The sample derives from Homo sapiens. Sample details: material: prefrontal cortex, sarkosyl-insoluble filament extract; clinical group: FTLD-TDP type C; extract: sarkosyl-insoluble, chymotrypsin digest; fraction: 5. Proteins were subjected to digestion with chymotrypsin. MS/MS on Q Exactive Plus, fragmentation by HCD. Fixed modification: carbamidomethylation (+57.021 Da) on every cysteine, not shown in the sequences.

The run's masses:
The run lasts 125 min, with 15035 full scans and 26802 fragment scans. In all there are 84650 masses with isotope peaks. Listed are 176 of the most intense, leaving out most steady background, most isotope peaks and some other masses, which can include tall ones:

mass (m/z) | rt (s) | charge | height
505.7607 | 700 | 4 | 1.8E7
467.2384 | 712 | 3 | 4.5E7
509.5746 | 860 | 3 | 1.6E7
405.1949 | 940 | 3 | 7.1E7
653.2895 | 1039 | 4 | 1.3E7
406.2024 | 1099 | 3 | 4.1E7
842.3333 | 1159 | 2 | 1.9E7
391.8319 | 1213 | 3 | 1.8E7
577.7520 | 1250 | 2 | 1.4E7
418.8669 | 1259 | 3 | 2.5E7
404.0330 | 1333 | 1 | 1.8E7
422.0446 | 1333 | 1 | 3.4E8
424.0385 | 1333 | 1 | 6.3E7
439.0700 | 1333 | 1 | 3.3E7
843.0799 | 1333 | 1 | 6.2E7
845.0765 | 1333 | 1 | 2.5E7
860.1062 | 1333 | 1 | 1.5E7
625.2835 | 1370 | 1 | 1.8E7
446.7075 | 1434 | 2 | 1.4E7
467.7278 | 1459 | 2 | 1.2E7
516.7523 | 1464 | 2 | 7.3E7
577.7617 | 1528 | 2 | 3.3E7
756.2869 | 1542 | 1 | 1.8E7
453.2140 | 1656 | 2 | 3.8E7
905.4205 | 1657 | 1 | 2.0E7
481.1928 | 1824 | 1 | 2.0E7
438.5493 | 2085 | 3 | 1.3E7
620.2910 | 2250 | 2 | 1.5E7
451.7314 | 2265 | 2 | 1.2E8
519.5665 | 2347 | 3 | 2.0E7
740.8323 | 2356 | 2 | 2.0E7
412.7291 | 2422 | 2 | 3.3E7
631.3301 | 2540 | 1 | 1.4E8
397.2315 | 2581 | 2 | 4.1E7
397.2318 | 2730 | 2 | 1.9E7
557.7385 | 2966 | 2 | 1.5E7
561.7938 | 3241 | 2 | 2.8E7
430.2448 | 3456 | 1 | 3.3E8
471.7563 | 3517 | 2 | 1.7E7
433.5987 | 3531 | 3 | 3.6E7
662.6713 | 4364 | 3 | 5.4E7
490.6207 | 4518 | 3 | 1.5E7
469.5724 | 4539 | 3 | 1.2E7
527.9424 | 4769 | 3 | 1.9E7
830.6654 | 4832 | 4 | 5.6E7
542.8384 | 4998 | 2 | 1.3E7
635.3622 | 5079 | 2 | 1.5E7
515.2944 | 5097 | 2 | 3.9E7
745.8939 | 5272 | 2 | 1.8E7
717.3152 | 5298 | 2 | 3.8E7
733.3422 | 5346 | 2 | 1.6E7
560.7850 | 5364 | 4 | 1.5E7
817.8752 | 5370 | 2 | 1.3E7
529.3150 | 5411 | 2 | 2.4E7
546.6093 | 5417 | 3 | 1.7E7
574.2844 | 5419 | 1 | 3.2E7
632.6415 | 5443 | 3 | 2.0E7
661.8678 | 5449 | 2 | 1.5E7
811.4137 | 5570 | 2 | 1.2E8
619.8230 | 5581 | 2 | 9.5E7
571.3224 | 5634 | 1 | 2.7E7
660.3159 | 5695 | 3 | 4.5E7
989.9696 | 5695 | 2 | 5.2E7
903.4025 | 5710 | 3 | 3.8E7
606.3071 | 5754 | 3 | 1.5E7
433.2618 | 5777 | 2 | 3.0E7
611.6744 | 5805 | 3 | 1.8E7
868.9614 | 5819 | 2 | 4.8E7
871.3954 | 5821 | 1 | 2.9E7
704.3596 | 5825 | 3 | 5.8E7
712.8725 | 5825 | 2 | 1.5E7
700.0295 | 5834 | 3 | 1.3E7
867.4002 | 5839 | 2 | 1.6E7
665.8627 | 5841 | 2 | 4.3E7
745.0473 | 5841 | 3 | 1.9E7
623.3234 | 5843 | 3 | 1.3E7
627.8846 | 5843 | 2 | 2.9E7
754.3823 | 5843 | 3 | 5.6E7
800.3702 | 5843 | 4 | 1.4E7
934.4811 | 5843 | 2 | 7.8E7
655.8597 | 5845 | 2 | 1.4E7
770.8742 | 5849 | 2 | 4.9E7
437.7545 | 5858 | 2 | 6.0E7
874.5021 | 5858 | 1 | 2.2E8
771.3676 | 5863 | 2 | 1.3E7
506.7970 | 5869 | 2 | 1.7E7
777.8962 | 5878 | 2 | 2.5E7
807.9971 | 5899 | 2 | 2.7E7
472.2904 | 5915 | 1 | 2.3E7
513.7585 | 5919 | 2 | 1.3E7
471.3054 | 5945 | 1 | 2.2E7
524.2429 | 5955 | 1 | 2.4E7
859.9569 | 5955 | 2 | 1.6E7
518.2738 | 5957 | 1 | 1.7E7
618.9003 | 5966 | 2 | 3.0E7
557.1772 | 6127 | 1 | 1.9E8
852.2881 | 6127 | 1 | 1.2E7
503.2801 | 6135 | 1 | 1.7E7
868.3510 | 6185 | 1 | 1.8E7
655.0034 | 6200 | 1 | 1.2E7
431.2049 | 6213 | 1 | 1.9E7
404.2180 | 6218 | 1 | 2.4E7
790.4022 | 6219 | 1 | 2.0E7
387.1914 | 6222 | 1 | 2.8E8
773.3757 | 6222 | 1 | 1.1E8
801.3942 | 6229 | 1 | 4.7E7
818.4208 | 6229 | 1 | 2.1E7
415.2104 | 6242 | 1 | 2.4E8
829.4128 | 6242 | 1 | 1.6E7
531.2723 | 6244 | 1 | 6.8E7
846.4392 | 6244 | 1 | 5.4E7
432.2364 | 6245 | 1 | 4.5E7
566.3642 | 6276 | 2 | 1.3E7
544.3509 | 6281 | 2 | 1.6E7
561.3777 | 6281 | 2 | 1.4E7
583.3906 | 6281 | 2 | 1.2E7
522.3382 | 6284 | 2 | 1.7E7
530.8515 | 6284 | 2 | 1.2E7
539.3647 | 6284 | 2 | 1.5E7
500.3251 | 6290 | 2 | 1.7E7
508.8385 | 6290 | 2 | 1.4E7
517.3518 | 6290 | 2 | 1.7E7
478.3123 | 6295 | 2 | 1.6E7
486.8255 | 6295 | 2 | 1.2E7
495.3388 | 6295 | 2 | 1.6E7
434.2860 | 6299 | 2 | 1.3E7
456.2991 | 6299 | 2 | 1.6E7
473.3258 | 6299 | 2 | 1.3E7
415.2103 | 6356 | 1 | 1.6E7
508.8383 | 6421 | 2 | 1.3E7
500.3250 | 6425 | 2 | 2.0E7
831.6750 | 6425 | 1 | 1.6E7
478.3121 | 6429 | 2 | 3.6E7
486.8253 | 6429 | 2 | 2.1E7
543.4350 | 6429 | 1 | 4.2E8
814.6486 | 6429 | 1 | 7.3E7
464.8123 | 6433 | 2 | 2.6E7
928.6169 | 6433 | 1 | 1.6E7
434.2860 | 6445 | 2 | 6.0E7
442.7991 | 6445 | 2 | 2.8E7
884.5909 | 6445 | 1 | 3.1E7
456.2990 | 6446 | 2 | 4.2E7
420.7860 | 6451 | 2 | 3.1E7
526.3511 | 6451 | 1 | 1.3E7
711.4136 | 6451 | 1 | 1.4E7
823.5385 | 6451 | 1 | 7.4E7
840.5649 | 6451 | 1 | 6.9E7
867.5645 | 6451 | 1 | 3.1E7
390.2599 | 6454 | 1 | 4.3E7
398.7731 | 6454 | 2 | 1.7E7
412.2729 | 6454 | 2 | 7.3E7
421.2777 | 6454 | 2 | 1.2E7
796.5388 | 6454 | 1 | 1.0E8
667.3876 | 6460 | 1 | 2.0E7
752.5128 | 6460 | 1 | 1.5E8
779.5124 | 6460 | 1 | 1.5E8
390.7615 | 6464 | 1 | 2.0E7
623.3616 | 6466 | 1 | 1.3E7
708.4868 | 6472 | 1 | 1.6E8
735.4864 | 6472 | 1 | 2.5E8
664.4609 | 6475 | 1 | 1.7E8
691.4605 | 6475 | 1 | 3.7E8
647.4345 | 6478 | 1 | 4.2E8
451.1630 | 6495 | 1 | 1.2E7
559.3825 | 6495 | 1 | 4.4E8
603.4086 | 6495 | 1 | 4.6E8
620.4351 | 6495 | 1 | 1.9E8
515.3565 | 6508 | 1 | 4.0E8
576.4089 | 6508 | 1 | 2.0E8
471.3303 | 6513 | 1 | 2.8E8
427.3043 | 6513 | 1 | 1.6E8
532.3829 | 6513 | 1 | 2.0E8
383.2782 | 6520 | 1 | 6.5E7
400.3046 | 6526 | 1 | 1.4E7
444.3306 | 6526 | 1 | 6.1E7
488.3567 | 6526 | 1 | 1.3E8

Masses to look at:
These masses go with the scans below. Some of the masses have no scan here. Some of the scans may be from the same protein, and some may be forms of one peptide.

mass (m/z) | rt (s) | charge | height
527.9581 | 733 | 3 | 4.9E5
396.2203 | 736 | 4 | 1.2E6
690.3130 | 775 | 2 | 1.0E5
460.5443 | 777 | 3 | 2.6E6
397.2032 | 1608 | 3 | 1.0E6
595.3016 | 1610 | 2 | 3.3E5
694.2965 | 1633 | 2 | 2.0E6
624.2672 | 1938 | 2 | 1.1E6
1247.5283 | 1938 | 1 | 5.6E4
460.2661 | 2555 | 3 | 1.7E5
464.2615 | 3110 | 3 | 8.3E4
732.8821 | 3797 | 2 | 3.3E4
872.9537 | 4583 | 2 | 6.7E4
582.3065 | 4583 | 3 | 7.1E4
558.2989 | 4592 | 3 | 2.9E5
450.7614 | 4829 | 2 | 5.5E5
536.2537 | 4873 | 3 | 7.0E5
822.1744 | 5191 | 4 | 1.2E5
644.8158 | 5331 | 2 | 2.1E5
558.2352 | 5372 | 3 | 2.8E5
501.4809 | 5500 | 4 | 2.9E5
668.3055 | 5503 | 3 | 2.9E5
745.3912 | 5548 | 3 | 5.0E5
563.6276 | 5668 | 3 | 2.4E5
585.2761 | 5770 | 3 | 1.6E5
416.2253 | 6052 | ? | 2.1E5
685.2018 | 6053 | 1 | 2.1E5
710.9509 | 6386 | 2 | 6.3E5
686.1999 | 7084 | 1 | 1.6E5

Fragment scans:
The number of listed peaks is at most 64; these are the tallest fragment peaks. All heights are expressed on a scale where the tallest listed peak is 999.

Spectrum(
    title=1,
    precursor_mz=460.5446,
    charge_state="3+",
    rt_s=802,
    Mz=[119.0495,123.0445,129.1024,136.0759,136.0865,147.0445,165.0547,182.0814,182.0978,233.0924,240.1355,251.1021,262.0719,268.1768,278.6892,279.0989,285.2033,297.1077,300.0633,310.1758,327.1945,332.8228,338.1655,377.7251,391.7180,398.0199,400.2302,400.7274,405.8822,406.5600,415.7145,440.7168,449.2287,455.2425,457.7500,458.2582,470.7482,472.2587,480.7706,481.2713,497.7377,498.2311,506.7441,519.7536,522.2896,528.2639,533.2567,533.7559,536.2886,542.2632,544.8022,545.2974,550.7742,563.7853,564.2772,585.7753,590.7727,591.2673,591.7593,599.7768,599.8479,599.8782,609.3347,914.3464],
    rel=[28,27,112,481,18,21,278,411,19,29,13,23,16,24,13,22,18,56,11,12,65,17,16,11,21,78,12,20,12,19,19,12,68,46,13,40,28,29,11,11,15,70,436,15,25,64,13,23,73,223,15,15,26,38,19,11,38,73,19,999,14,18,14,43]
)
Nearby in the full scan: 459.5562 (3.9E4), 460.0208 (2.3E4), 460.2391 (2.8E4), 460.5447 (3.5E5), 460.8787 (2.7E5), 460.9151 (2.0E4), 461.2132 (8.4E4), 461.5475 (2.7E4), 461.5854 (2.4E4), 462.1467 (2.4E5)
Possible sequences:
- KRPRDEDDADY (99%)
Source protein: DNA topoisomerase 1 (TOP1, P11387)
Explained peaks:
mz,ion
136.0759,Y immonium
182.0814,y1
268.1768,b2-17
279.0989,y2-18
285.2033,b2
297.1077,y2
327.1945,b5^2+
391.7180,b6^2+
440.7168,b7-17^2+
449.2287,b7^2+
497.7377,b8-18^2+
498.2311,b8-17^2+
506.7441,b8^2+
533.2567,b9-18^2+
542.2632,b9^2+
590.7727,b10-18^2+
591.2673,b10-17^2+
599.7768,b10^2+

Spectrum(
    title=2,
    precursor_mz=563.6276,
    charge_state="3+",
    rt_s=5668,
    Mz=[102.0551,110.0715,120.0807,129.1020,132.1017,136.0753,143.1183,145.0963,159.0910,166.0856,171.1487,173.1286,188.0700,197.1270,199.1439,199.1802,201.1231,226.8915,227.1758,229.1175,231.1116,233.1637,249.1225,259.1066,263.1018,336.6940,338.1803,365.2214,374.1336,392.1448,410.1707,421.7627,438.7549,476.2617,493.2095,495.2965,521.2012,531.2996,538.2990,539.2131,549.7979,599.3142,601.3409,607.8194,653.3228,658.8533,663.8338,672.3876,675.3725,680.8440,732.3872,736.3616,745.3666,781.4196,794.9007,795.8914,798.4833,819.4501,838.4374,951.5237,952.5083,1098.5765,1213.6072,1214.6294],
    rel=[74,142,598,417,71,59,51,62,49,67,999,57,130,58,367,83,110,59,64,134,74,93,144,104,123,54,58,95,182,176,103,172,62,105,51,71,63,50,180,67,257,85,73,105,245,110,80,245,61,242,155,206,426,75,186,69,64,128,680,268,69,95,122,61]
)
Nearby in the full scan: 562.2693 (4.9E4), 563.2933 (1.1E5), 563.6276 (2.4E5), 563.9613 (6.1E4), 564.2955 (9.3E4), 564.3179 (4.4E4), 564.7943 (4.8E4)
Possible sequences:
- VVEFDFLGKDSIRY isolated at M+1 (99%)
Source protein: DNA topoisomerase 1 (TOP1, P11387)
Explained peaks:
mz,ion
102.0551,E immonium
120.0807,F immonium
136.0753,Y immonium
171.1487,a2
173.1286,internal SI-28
199.1439,b2
201.1231,internal SI
229.1175,internal VE
263.1018,internal FD
338.1803,y2
374.1336,internal EFD-18
392.1448,internal EFD
410.1707,internal FDF
476.2617,y8^2+
538.2990,y4
539.2131,internal EFDF
549.7979,y9^2+
653.3228,y5
680.8440,y11^2+
736.3616,y12-18^2+
745.3666,y12^2+
781.4196,y6
794.9007,y13^2+
838.4374,y7
951.5237,y8
1098.5765,y9
1213.6072,y10

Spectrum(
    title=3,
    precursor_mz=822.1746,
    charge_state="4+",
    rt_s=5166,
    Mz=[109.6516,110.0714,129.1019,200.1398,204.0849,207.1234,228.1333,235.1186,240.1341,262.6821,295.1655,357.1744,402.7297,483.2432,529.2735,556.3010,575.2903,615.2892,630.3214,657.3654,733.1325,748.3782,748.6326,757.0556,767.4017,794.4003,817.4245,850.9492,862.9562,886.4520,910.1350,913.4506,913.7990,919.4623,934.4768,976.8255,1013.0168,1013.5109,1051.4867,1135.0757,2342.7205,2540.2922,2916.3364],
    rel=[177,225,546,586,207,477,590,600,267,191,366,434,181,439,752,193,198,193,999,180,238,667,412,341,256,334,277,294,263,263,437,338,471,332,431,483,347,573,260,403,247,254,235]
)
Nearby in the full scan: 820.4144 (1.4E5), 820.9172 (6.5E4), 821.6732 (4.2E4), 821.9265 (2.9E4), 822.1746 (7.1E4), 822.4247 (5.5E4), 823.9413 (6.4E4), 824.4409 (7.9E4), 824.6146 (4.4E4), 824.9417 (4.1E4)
Possible sequences:
- NLEKAGVDTSPDTQKILVDSREATSVPHIY isolated at M+2 (60%)
Source protein: Thioredoxin reductase 2, mitochondrial (TXNRD2, Q9NNW7), if the peptide is right
Explained peaks:
mz,ion
110.0714,H immonium
200.1398,a2
228.1333,b2
295.1655,y2
357.1744,b3
529.2735,y4
556.3010,b5
630.3214,y11^2+
757.0556,y20^3+
817.4245,precursor-17^4+
910.1350,y25^3+
1013.0168,b19^2+
1013.5109,b19^2+ isotope
1135.0757,y20^2+

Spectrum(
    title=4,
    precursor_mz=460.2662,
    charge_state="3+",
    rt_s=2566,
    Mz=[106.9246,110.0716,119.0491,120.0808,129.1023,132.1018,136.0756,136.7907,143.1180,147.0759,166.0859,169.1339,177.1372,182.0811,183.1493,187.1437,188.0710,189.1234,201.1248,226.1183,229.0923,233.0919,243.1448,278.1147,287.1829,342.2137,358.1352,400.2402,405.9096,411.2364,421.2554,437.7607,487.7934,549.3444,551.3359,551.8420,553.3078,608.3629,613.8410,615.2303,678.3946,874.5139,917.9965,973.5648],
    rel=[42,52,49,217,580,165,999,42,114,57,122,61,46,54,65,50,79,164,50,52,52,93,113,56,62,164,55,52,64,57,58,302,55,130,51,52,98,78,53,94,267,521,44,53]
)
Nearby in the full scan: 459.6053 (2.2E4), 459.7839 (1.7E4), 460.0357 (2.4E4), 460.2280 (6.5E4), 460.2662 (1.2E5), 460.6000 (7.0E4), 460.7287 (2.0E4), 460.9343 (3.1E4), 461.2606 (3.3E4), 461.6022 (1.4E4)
Possible sequences:
- YNKVPVEKRVF (99%)
Source protein: DNA topoisomerase 1 (TOP1, P11387)
Explained peaks:
mz,ion
120.0808,F immonium
136.0756,Y immonium
166.0859,y1
243.1448,internal NK
278.1147,b2
342.2137,internal NKV
405.9096,y10^3+
421.2554,y3
437.7607,y7^2+
549.3444,y4
551.3359,y9^2+
551.8420,y9^2+ isotope
608.3629,y10^2+
678.3946,y5
874.5139,y7

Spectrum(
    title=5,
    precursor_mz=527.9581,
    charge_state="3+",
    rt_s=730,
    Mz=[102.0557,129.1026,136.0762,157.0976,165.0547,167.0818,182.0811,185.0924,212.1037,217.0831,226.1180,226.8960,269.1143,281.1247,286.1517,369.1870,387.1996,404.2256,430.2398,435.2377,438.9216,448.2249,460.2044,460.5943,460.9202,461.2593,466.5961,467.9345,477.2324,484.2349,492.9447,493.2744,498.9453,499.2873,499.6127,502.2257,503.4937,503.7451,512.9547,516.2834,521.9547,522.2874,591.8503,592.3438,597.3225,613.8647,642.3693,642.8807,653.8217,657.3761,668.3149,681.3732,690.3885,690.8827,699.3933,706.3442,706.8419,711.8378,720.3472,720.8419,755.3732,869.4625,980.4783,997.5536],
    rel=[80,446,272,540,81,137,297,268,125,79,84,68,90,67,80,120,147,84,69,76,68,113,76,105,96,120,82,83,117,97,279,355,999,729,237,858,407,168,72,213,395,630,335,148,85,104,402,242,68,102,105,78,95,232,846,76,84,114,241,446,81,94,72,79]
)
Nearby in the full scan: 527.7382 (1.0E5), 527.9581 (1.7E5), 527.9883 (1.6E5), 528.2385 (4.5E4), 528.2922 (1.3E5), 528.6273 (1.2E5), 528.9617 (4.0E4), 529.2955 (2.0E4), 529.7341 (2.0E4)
Possible sequences:
- SPNTGKKSGKIKSSY (99%)
Source protein: Non-selective voltage-gated ion channel VDAC2 (VDAC2, P45880)
Explained peaks:
mz,ion
136.0762,Y immonium
157.0976,a2
167.0818,b2-18
182.0811,y1
185.0924,b2
212.1037,internal PN
269.1143,y2
281.1247,b3-18
435.2377,y8^2+
466.5961,y13^3+
484.2349,y4
493.2744,b10^2+
498.9453,y14^3+
499.2873,y9^2+
521.9547,precursor-18^3+
522.2874,precursor-17^3+
591.8503,y11^2+
597.3225,y5
613.8647,b12^2+
642.3693,y12^2+
657.3761,b13^2+
690.3885,y13-18^2+
690.8827,y13-17^2+
699.3933,y13^2+
869.4625,y8
997.5536,y9

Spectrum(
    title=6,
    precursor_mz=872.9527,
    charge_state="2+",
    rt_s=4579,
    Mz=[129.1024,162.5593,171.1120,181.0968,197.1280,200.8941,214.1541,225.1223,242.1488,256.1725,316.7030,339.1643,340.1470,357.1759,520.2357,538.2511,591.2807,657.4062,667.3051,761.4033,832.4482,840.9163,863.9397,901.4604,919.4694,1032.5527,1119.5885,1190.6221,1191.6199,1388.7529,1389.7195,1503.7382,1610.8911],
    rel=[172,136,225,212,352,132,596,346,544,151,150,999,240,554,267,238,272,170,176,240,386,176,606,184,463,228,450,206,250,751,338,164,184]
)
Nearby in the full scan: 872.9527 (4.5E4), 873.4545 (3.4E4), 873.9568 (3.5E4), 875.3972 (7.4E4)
Possible sequences:
- QLDPTASISAKVNNSSL (99%)
Source protein: Non-selective voltage-gated ion channel VDAC2 (VDAC2, P45880)
Explained peaks:
mz,ion
214.1541,a2
225.1223,b2-17
242.1488,b2
339.1643,b3-18
340.1470,b3-17
357.1759,b3
538.2511,b5-17
761.4033,y7
832.4482,y8
863.9397,precursor-18^2+
901.4604,y9-18
919.4694,y9
1032.5527,y10
1119.5885,y11
1190.6221,y12
1191.6199,y12 isotope
1388.7529,y14
1503.7382,y15

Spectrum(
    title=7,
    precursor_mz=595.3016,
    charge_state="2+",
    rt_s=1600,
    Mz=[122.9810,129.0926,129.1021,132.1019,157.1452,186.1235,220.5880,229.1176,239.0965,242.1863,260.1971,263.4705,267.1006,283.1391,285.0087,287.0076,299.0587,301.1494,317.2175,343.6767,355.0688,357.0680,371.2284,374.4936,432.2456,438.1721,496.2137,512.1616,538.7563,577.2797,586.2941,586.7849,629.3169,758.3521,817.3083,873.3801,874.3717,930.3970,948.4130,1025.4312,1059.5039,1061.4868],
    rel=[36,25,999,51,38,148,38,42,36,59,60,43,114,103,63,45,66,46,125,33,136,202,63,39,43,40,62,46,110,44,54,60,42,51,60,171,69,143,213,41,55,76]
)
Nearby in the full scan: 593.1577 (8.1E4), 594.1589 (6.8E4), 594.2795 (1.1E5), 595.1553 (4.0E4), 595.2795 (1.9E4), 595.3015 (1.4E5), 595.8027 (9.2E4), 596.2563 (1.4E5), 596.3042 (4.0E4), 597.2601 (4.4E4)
Possible sequences:
- KLEEEEDGKL (99%)
Source protein: DNA topoisomerase 1 (TOP1, P11387)
Explained peaks:
mz,ion
132.1019,y1
242.1863,b2
260.1971,y2
301.1494,internal DGK
317.2175,y3
371.2284,b3
432.2456,y4
586.2941,precursor-18^2+
586.7849,precursor-17^2+
629.3169,b5
758.3521,b6
873.3801,b7
930.3970,b8
948.4130,y8
1061.4868,y9

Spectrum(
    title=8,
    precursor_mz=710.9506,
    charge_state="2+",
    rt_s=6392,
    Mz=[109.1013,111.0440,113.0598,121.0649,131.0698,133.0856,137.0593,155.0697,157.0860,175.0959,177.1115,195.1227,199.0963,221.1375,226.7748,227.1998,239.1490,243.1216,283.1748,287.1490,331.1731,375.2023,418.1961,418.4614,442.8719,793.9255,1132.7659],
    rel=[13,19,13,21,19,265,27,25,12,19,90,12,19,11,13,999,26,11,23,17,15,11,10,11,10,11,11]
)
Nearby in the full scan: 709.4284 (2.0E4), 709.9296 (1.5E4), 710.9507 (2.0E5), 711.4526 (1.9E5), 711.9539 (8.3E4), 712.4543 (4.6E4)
Possible sequences: no peptide assigned

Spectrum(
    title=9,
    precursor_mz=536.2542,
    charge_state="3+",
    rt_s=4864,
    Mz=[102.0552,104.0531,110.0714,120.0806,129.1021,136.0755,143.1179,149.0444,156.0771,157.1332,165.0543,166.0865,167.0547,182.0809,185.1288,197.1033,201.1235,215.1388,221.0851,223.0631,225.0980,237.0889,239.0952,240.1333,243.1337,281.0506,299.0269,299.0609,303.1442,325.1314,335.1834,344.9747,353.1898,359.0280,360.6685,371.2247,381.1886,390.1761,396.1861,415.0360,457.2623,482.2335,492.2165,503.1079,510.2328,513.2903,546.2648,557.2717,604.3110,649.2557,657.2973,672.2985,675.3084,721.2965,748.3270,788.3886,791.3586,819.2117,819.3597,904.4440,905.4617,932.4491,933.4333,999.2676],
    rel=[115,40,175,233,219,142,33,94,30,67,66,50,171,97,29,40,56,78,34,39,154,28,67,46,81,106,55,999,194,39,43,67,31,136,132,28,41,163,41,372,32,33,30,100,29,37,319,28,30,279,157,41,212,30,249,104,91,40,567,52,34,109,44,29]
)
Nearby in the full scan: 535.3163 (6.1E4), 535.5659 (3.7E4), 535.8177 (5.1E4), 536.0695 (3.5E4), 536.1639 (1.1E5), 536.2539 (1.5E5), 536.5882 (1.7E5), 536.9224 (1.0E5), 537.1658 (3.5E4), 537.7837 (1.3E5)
Possible sequences:
- FDRDDVALEGVSHF (99%)
Source protein: Ferritin light chain (FTL, P02792)
Explained peaks:
mz,ion
102.0552,E immonium
110.0714,H immonium
120.0806,F immonium
166.0865,y1
303.1442,y2
325.1314,b5^2+
381.1886,internal GVSH
390.1761,y3
546.2648,y5
649.2557,b5
657.2973,y6-18
675.3084,y6
748.3270,b6
788.3886,y7
819.3597,b7
904.4440,a8
932.4491,b8

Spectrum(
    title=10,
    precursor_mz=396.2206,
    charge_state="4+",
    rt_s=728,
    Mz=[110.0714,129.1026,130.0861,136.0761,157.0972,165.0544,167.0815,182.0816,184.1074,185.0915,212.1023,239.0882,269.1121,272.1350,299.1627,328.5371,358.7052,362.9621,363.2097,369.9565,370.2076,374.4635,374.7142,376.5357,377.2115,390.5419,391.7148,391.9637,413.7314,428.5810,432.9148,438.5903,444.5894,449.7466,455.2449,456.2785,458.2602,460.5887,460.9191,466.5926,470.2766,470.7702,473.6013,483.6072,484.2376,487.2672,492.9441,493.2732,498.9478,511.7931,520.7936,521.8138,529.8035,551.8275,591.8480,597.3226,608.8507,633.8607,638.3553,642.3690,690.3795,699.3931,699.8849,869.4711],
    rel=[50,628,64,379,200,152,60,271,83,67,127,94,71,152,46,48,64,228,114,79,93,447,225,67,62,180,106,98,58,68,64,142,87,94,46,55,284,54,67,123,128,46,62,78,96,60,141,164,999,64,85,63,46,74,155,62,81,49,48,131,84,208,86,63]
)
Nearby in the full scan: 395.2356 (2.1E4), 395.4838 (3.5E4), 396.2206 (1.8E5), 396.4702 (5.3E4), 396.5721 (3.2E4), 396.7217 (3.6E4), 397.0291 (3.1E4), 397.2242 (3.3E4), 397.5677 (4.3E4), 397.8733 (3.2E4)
The same neutral mass as scan 5, at another charge and at about the same time. Shared peaks include scan 5's y4, y5, y8, y11^2+, y12^2+, y13^2+, y13^3+ and y14^3+.
Possible sequences:
- SPNTGKKSGKIKSSY (99%)
Source protein: Non-selective voltage-gated ion channel VDAC2 (VDAC2, P45880)
Explained peaks:
mz,ion
136.0761,Y immonium
157.0972,a2
167.0815,b2-18
182.0816,y1
184.1074,internal PN-28
185.0915,b2
212.1023,internal PN
269.1121,y2
299.1627,y5^2+
363.2097,y6^2+
374.4635,y14^4+
374.7142,y14^4+ isotope
391.7148,precursor-18^4+
391.9637,precursor-17^4+
428.5810,y12^3+
438.5903,b13^3+
466.5926,y13^3+
484.2376,y4
493.2732,b10^2+
498.9478,y14^3+
591.8480,y11^2+
597.3226,y5
633.8607,y12-17^2+
642.3690,y12^2+
690.3795,y13-18^2+
699.3931,y13^2+
869.4711,y8

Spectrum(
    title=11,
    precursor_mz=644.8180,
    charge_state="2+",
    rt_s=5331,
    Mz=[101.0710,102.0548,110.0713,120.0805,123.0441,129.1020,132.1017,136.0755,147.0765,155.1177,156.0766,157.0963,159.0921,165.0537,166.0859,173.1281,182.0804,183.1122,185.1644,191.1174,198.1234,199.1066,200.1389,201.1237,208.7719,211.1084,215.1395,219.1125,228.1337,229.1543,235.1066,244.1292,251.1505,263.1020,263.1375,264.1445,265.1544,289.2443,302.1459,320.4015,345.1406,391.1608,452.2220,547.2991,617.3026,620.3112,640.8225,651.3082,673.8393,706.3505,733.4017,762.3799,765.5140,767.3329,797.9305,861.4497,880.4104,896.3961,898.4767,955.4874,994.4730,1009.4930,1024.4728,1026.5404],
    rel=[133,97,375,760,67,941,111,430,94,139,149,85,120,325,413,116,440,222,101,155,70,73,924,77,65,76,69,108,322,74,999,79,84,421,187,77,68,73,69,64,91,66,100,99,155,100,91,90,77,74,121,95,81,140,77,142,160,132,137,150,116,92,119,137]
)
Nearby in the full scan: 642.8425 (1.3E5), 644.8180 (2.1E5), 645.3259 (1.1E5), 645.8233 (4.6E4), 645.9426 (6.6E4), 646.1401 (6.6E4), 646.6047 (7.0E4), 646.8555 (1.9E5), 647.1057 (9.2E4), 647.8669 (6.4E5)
Possible sequences:
- DFAGPAIHGSAVF (99%)
Source protein: Non-selective voltage-gated ion channel VDAC2 (VDAC2, P45880)
Explained peaks:
mz,ion
110.0713,H immonium
120.0805,F immonium
166.0859,y1
235.1066,a2
263.1020,b2
265.1544,y2
391.1608,b4
617.3026,y6
898.4767,y9
1024.4728,b11
1026.5404,y11

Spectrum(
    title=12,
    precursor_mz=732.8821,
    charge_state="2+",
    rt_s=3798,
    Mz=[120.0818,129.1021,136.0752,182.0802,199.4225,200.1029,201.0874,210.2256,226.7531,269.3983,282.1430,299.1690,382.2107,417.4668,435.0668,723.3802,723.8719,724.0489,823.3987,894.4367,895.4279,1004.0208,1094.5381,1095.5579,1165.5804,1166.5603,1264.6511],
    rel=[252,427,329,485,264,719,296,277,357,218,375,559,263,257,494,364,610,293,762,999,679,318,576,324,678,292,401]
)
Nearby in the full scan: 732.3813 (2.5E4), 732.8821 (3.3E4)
Possible sequences:
- QAVASIAGGIRNGSY isolated at M+1 (90%)
Source protein: 3-ketoacyl-CoA thiolase, peroxisomal (ACAA1, P09110)
Explained peaks:
mz,ion
136.0752,Y immonium
182.0802,y1
200.1029,b2
282.1430,b3-17
299.1690,b3
723.3802,precursor-18^2+
723.8719,precursor-17^2+
823.3987,y8
894.4367,y9
1094.5381,y11
1165.5804,y12
1264.6511,y13

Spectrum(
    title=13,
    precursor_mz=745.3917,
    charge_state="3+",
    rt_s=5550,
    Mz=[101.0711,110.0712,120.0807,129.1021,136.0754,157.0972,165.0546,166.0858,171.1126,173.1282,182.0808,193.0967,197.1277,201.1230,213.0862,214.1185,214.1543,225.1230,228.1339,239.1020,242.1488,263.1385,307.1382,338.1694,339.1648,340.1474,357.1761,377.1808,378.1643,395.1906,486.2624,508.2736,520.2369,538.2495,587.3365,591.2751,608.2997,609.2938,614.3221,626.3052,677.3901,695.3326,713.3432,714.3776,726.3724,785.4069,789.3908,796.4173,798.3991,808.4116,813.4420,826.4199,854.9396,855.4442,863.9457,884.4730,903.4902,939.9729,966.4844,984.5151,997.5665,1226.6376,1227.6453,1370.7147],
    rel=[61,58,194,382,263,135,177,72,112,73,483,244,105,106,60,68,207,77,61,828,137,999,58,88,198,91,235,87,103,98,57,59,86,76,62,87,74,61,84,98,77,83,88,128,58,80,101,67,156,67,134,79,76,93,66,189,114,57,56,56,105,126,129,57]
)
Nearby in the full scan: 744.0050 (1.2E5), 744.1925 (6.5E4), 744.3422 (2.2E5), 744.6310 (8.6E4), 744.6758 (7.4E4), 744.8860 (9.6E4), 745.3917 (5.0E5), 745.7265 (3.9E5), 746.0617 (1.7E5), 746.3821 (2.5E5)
Possible sequences:
- QLDPTASISAKVNNSSLIGVGY (99%)
Source protein: Non-selective voltage-gated ion channel VDAC2 (VDAC2, P45880)
Explained peaks:
mz,ion
101.0711,a1
129.1021,internal GV-28
136.0754,Y immonium
157.0972,internal GV
171.1126,internal IG
173.1282,internal SI-28
182.0808,y1
201.1230,internal SI
213.0862,internal DP
214.1185,internal VN
214.1543,a2
225.1230,b2-17
239.1020,y2
242.1488,b2
338.1694,y3
339.1648,b3-18
340.1474,b3-17
357.1761,b3
377.1808,y4-18
395.1906,y4
508.2736,y5
538.2495,b5-17
608.2997,b6-18
609.2938,b6-17
626.3052,b6
695.3326,b7-18
713.3432,b7
796.4173,y16-17^2+
798.3991,b16-18^2+
808.4116,b8-18
826.4199,b8
854.9396,b17-18^2+
855.4442,b17-17^2+
863.9457,b17^2+
966.4844,b10-18

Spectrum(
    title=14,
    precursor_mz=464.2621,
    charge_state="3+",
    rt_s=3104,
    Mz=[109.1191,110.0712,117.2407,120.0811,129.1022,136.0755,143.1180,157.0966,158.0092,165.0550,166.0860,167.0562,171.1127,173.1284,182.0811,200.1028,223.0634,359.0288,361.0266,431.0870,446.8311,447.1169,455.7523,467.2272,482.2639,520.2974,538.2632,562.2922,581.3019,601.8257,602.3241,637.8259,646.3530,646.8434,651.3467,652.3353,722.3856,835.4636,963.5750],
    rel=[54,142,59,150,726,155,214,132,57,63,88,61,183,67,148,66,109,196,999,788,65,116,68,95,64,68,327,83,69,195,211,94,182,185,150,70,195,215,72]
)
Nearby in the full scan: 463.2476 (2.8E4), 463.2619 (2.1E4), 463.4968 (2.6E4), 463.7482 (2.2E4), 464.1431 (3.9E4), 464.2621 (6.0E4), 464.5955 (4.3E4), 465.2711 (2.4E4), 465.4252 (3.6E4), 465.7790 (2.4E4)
Possible sequences:
- VAQEKLAIAERY (99%)
Source protein: Lon protease homolog, mitochondrial (LONP1, P36776)
Explained peaks:
mz,ion
136.0755,Y immonium
143.1180,a2
171.1127,b2
182.0811,y1
467.2272,y3
538.2632,y4
601.8257,y10-18^2+
602.3241,y10-17^2+
646.3530,y11^2+
651.3467,y5
722.3856,y6
835.4636,y7
963.5750,y8

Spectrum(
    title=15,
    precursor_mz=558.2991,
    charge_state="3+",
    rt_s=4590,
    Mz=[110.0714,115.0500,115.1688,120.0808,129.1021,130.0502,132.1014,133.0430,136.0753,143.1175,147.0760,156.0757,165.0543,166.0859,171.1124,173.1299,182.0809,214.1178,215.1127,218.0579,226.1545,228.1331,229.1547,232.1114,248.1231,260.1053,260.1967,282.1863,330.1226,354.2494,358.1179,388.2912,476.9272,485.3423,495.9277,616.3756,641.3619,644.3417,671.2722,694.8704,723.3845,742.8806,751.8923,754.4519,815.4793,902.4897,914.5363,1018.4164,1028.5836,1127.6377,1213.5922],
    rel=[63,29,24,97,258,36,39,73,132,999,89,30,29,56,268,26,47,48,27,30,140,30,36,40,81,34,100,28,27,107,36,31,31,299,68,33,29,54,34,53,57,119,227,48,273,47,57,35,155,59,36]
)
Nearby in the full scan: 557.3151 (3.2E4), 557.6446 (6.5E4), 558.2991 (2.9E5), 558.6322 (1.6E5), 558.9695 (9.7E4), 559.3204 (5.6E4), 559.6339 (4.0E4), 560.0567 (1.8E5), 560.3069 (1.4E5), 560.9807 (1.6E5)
Possible sequences:
- GLGGTCVNVGCIPKKL (99%)
Source protein: Thioredoxin reductase 2, mitochondrial (TXNRD2, Q9NNW7) (or a close relative)
Explained peaks:
mz,ion
115.0500,internal GG
132.1014,y1
133.0430,C(cam) immonium
143.1175,a2
171.1124,b2
214.1178,internal VN
218.0579,internal GC
226.1545,internal PK
228.1331,b3
232.1114,internal CV-28
260.1053,internal CV
260.1967,y2
354.2494,internal PKK
388.2912,y3
485.3423,y4
644.3417,y11^2+
694.8704,y12^2+
723.3845,y13^2+
742.8806,y14-18^2+
751.8923,y14^2+
815.4793,y7
914.5363,y8
1028.5836,y9

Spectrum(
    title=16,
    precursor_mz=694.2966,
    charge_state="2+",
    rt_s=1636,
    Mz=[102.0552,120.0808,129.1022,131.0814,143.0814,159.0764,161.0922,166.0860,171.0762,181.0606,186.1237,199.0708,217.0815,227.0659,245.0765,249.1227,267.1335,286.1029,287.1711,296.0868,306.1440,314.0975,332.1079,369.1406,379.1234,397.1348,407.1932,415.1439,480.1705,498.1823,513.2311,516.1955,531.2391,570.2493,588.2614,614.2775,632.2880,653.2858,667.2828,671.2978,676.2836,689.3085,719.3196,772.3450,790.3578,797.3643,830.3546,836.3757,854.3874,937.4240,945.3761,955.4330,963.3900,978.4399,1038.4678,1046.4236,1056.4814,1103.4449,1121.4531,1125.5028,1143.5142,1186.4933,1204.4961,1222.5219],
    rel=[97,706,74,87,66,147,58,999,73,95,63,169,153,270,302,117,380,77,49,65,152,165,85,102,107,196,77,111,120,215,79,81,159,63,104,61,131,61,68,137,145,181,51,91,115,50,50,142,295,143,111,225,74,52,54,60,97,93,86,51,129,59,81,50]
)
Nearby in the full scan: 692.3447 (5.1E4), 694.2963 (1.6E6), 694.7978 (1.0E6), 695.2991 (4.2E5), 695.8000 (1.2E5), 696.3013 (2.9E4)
Possible sequences:
- EDSTTGKEDTGTF (99%)
Source protein: Thioredoxin reductase 2, mitochondrial (TXNRD2, Q9NNW7)
Explained peaks:
mz,ion
102.0552,a1
120.0808,F immonium
131.0814,internal TG-28
159.0764,internal TG
166.0860,y1
186.1237,internal GK
217.0815,a2
227.0659,b2-18
245.0765,b2
249.1227,y2-18
267.1335,y2
287.1711,internal TGK
306.1440,y3-18
314.0975,b3-18
332.1079,b3
407.1932,y4-18
415.1439,b4-18
516.1955,b5-18
719.3196,b7
797.3643,y7
830.3546,b8-18
836.3757,y8-18
854.3874,y8
937.4240,y9-18
945.3761,b9-18
955.4330,y9
963.3900,b9
1038.4678,y10-18
1046.4236,b10-18
1056.4814,y10
1103.4449,b11-18
1121.4531,b11
1125.5028,y11-18
1143.5142,y11
1204.4961,b12-18

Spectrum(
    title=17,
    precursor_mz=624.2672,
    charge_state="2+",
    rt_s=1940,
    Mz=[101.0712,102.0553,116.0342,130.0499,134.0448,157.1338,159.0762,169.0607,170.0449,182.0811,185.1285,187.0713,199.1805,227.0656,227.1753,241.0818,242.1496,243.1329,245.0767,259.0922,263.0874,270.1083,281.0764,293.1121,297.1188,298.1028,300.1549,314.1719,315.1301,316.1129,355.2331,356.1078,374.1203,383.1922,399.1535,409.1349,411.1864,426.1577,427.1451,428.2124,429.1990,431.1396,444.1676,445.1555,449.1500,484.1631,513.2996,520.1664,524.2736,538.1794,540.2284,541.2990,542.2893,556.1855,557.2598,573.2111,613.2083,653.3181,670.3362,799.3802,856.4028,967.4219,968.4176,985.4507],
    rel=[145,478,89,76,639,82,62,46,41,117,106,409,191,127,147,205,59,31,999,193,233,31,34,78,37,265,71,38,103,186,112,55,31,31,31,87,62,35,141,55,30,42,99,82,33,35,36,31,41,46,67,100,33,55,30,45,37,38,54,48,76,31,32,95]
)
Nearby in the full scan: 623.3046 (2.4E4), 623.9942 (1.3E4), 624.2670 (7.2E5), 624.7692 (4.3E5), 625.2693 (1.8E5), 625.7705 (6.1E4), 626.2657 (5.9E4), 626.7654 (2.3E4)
Possible sequences:
- LLQGEEEGEED (99%)
Source protein: Transcriptional activator protein Pur-alpha (PURA, Q00577)
Explained peaks:
mz,ion
101.0712,Q immonium
102.0553,E immonium
116.0342,y1-18
134.0448,y1
159.0762,internal GE-28
169.0607,internal GE-18
187.0713,internal GE
199.1805,a2
227.1753,b2
241.0818,internal EE-18
242.1496,internal LQ
245.0767,y2-18
259.0922,internal EE
263.0874,y2
297.1188,internal QGE-18
298.1028,internal GEE-18
315.1301,internal QGE
316.1129,internal GEE
355.2331,b3
374.1203,y3-18
428.2124,internal LQGE
431.1396,y4-18
445.1555,internal GEEE
449.1500,y4
513.2996,a5
524.2736,b5-17
541.2990,b5
653.3181,b6-17
670.3362,b6
799.3802,b7
856.4028,b8
968.4176,b9-17
985.4507,b9

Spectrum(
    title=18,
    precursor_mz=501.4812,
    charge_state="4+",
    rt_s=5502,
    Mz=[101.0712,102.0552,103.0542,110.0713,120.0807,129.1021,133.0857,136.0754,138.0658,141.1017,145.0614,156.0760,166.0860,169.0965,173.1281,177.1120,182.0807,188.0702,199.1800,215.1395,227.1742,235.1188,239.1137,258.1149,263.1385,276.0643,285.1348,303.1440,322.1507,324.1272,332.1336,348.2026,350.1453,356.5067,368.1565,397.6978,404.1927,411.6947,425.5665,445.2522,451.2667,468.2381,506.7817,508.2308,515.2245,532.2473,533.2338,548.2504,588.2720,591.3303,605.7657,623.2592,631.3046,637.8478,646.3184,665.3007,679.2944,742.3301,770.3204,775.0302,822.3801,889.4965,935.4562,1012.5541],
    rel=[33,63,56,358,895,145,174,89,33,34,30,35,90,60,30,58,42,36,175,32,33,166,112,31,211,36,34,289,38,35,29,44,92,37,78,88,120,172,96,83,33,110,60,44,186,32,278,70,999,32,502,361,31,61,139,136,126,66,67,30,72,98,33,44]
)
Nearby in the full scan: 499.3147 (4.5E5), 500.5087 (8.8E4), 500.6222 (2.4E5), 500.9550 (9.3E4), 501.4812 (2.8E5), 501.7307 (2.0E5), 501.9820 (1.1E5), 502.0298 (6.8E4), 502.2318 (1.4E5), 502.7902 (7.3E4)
Possible sequences:
- GSARTDPHLCDFLETHF (99%)
Source protein: Ferritin light chain (FTL, P02792)
Explained peaks:
mz,ion
102.0552,E immonium
110.0713,H immonium
120.0807,F immonium
145.0614,b2
166.0860,y1
235.1188,internal PH
239.1137,internal TH
258.1149,y4-18^2+
276.0643,internal CD
285.1348,y2-18
303.1440,y2
348.2026,internal PHL
350.1453,internal DPH
368.1565,internal ETH
404.1927,y3
411.6947,b8^2+
468.2381,b9^2+
508.2308,internal PHLC
515.2245,y4-18
533.2338,y4
548.2504,b10^2+
588.2720,b6
605.7657,b11^2+
623.2592,internal PHLCD
646.3184,y5
679.2944,b12^2+
822.3801,b8
935.4562,b9

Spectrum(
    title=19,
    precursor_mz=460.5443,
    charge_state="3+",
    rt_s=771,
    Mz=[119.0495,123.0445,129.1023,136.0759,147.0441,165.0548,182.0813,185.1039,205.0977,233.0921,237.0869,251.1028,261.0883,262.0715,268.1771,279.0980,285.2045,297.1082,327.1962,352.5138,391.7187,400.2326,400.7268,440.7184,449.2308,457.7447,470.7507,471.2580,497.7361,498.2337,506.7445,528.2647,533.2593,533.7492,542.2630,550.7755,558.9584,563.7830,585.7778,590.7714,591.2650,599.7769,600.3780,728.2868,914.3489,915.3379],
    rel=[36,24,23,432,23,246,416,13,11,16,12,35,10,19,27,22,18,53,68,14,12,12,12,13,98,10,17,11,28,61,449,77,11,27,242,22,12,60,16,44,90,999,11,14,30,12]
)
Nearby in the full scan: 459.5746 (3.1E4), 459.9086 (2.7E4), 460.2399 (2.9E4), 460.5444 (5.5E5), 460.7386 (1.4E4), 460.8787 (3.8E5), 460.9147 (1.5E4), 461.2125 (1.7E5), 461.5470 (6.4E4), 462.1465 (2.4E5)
Same precursor as scan 1. Shared peaks include that scan's b5^2+, b6^2+, b7^2+, b8^2+, b9^2+, b10^2+, y1 and y2.
Possible sequences:
- KRPRDEDDADY (99%)
Source protein: DNA topoisomerase 1 (TOP1, P11387)
Explained peaks:
mz,ion
136.0759,Y immonium
182.0813,y1
268.1771,b2-17
279.0980,y2-18
285.2045,b2
297.1082,y2
327.1962,b5^2+
391.7187,b6^2+
440.7184,b7-17^2+
449.2308,b7^2+
497.7361,b8-18^2+
498.2337,b8-17^2+
506.7445,b8^2+
533.2593,b9-18^2+
533.7492,b9-17^2+
542.2630,b9^2+
590.7714,b10-18^2+
591.2650,b10-17^2+
599.7769,b10^2+
728.2868,internal PRDEDD

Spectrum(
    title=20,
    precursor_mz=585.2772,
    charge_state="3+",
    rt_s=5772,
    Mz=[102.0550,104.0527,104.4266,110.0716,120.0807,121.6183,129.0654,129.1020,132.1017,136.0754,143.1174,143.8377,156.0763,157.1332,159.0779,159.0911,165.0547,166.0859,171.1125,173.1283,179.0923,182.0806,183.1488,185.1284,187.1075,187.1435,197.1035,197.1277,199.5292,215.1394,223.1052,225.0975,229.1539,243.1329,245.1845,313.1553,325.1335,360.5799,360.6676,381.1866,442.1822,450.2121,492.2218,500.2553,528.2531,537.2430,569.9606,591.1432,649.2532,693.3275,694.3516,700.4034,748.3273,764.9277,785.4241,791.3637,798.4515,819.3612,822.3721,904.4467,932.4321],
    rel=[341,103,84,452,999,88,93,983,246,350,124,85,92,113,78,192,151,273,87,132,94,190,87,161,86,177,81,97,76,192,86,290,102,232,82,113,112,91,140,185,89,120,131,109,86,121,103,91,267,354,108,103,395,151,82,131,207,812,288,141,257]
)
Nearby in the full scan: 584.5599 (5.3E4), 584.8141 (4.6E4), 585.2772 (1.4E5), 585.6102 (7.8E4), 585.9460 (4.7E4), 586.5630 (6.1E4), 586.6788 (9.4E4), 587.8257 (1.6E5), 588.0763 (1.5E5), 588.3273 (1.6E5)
Relative to scan 9, this peptide measures about 147.07 Da heavier. The peaks in common include that scan's b5, b5^2+, b6, b7, b8 and y1. Moved by the same mass: scan 9's y2 to 450.2121 (y3 here), y3 to 537.2430 (y4 here), y5 to 693.3275 (y6 here), y6 to 822.3721 (y7 here).
Possible sequences:
- FDRDDVALEGVSHFF (99%)
Source protein: Ferritin light chain (FTL, P02792)
Explained peaks:
mz,ion
102.0550,E immonium
110.0716,H immonium
120.0807,F immonium
166.0859,y1
313.1553,y2
325.1335,b5^2+
381.1866,internal GVSH
450.2121,y3
537.2430,y4
649.2532,b5
693.3275,y6
748.3273,b6
791.3637,a7
819.3612,b7
822.3721,y7
904.4467,a8
932.4321,b8

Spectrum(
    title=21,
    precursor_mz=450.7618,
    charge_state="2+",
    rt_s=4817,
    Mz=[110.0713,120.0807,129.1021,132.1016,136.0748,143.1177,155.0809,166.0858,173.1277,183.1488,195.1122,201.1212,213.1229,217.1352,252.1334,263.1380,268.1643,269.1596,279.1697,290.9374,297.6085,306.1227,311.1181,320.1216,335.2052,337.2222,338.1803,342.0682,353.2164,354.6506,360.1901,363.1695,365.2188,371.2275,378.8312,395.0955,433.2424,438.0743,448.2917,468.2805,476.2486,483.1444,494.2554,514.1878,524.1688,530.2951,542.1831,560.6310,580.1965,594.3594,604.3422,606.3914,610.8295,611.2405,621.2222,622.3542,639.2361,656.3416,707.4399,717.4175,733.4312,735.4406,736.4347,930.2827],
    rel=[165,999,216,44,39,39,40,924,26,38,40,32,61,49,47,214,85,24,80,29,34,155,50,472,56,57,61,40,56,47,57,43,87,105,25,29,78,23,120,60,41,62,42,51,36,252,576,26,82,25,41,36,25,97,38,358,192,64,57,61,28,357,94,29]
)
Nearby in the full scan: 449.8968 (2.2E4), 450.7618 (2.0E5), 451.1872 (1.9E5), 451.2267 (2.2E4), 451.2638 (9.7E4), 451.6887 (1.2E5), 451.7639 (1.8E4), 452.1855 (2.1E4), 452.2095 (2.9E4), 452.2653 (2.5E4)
Possible sequences:
- KIEPPGLF (99%)
Source protein: DNA topoisomerase 1 (TOP1, P11387) (or a close relative)
Explained peaks:
mz,ion
120.0807,F immonium
155.0809,internal PG
166.0858,y1
195.1122,internal PP
252.1334,internal PPG
268.1643,internal PGL
279.1697,y2
353.2164,b3-18
365.2188,internal PPGL
371.2275,b3
433.2424,y4
468.2805,b4
530.2951,y5
594.3594,a6
604.3422,b6-18
622.3542,b6
707.4399,a7
735.4406,b7

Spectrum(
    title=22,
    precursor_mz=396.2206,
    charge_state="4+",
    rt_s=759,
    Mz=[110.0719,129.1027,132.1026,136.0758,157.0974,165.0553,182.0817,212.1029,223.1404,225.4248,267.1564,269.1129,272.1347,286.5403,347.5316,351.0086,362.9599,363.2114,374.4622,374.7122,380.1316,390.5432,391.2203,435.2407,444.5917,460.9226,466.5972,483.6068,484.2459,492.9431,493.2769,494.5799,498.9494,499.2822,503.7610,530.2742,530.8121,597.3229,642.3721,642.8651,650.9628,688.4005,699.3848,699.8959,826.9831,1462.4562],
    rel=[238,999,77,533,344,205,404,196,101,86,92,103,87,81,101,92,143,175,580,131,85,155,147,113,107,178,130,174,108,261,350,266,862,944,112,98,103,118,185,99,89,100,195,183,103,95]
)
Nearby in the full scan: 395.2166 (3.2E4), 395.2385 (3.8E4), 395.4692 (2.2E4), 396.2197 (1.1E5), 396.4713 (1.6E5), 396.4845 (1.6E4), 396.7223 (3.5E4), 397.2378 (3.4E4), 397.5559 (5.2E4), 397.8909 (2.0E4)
The same precursor as scan 10. The peaks in common include that scan's y4, y5, y6^2+, y12^2+, y13^2+, y13^3+, y14^3+ and y14^4+.
Possible sequences:
- SPNTGKKSGKIKSSY (99%)
Source protein: Non-selective voltage-gated ion channel VDAC2 (VDAC2, P45880)
Explained peaks:
mz,ion
136.0758,Y immonium
157.0974,a2
182.0817,y1
212.1029,internal PN
269.1129,y2
363.2114,y6^2+
374.4622,y14^4+
374.7122,y14^4+ isotope
435.2407,y8^2+
466.5972,y13^3+
484.2459,y4
493.2769,b10^2+
498.9494,y14^3+
499.2822,y9^2+
597.3229,y5
642.3721,y12^2+
699.3848,y13^2+

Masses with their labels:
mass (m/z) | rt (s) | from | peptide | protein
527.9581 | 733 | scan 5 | SPNTGKKSGKIKSSY | VDAC2
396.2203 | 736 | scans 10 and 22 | SPNTGKKSGKIKSSY | VDAC2
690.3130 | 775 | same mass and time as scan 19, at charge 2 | KRPRDEDDADY | TOP1
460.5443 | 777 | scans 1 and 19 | KRPRDEDDADY | TOP1
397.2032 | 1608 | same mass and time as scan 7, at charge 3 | KLEEEEDGKL | TOP1
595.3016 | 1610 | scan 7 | KLEEEEDGKL | TOP1
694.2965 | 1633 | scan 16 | EDSTTGKEDTGTF | TXNRD2
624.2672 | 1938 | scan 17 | LLQGEEEGEED | PURA
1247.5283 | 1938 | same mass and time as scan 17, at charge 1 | LLQGEEEGEED | PURA
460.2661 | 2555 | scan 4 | YNKVPVEKRVF | TOP1
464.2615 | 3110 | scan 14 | VAQEKLAIAERY | LONP1
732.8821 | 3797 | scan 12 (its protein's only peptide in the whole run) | QAVASIAGGIRNGSY isolated at M+1 | ACAA1 (rests on one peptide)
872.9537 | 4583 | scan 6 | QLDPTASISAKVNNSSL | VDAC2
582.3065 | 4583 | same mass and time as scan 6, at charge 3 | QLDPTASISAKVNNSSL | VDAC2
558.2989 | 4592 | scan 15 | GLGGTCVNVGCIPKKL | TXNRD2 (or a close relative)
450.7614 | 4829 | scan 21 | KIEPPGLF | TOP1 (or a close relative)
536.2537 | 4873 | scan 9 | FDRDDVALEGVSHF | FTL
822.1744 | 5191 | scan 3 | NLEKAGVDTSPDTQKILVDSREATSVPHIY isolated at M+2 (uncertain) | TXNRD2, if the peptide is right
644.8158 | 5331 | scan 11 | DFAGPAIHGSAVF | VDAC2
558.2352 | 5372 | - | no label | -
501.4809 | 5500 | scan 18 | GSARTDPHLCDFLETHF | FTL
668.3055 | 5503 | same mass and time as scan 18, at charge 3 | GSARTDPHLCDFLETHF | FTL
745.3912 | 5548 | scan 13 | QLDPTASISAKVNNSSLIGVGY | VDAC2
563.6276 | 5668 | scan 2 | VVEFDFLGKDSIRY isolated at M+1 | TOP1
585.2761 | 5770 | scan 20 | FDRDDVALEGVSHFF | FTL
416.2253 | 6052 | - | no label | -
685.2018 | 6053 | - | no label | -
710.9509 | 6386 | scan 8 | no label | -
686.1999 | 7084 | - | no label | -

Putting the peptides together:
- Scans 1, 2, 4, 7, 19 and 21: 5 peptides of DNA topoisomerase 1 (TOP1, P11387). These scans cover residues 137-147, 164-173, 354-361 and 524-548 of its 765 residues. 1 of the peptides could also come from a close relative.
- Scans 5, 6, 10, 11, 13 and 22: 4 peptides of Non-selective voltage-gated ion channel VDAC2 (VDAC2, P45880). These scans cover residues 115-129, 143-155 and 237-258 of its 294 residues.
- Scans 9, 18 and 20: 3 peptides of Ferritin light chain (FTL, P02792). These scans cover residues 38-52 and 118-134 of its 175 residues.
- Scans 15 and 16: 2 peptides of Thioredoxin reductase 2, mitochondrial (TXNRD2, Q9NNW7). These scans cover residues 81-96 and 297-309 of its 524 residues. 1 of the peptides could also come from a close relative. Scan 3 may belong here too.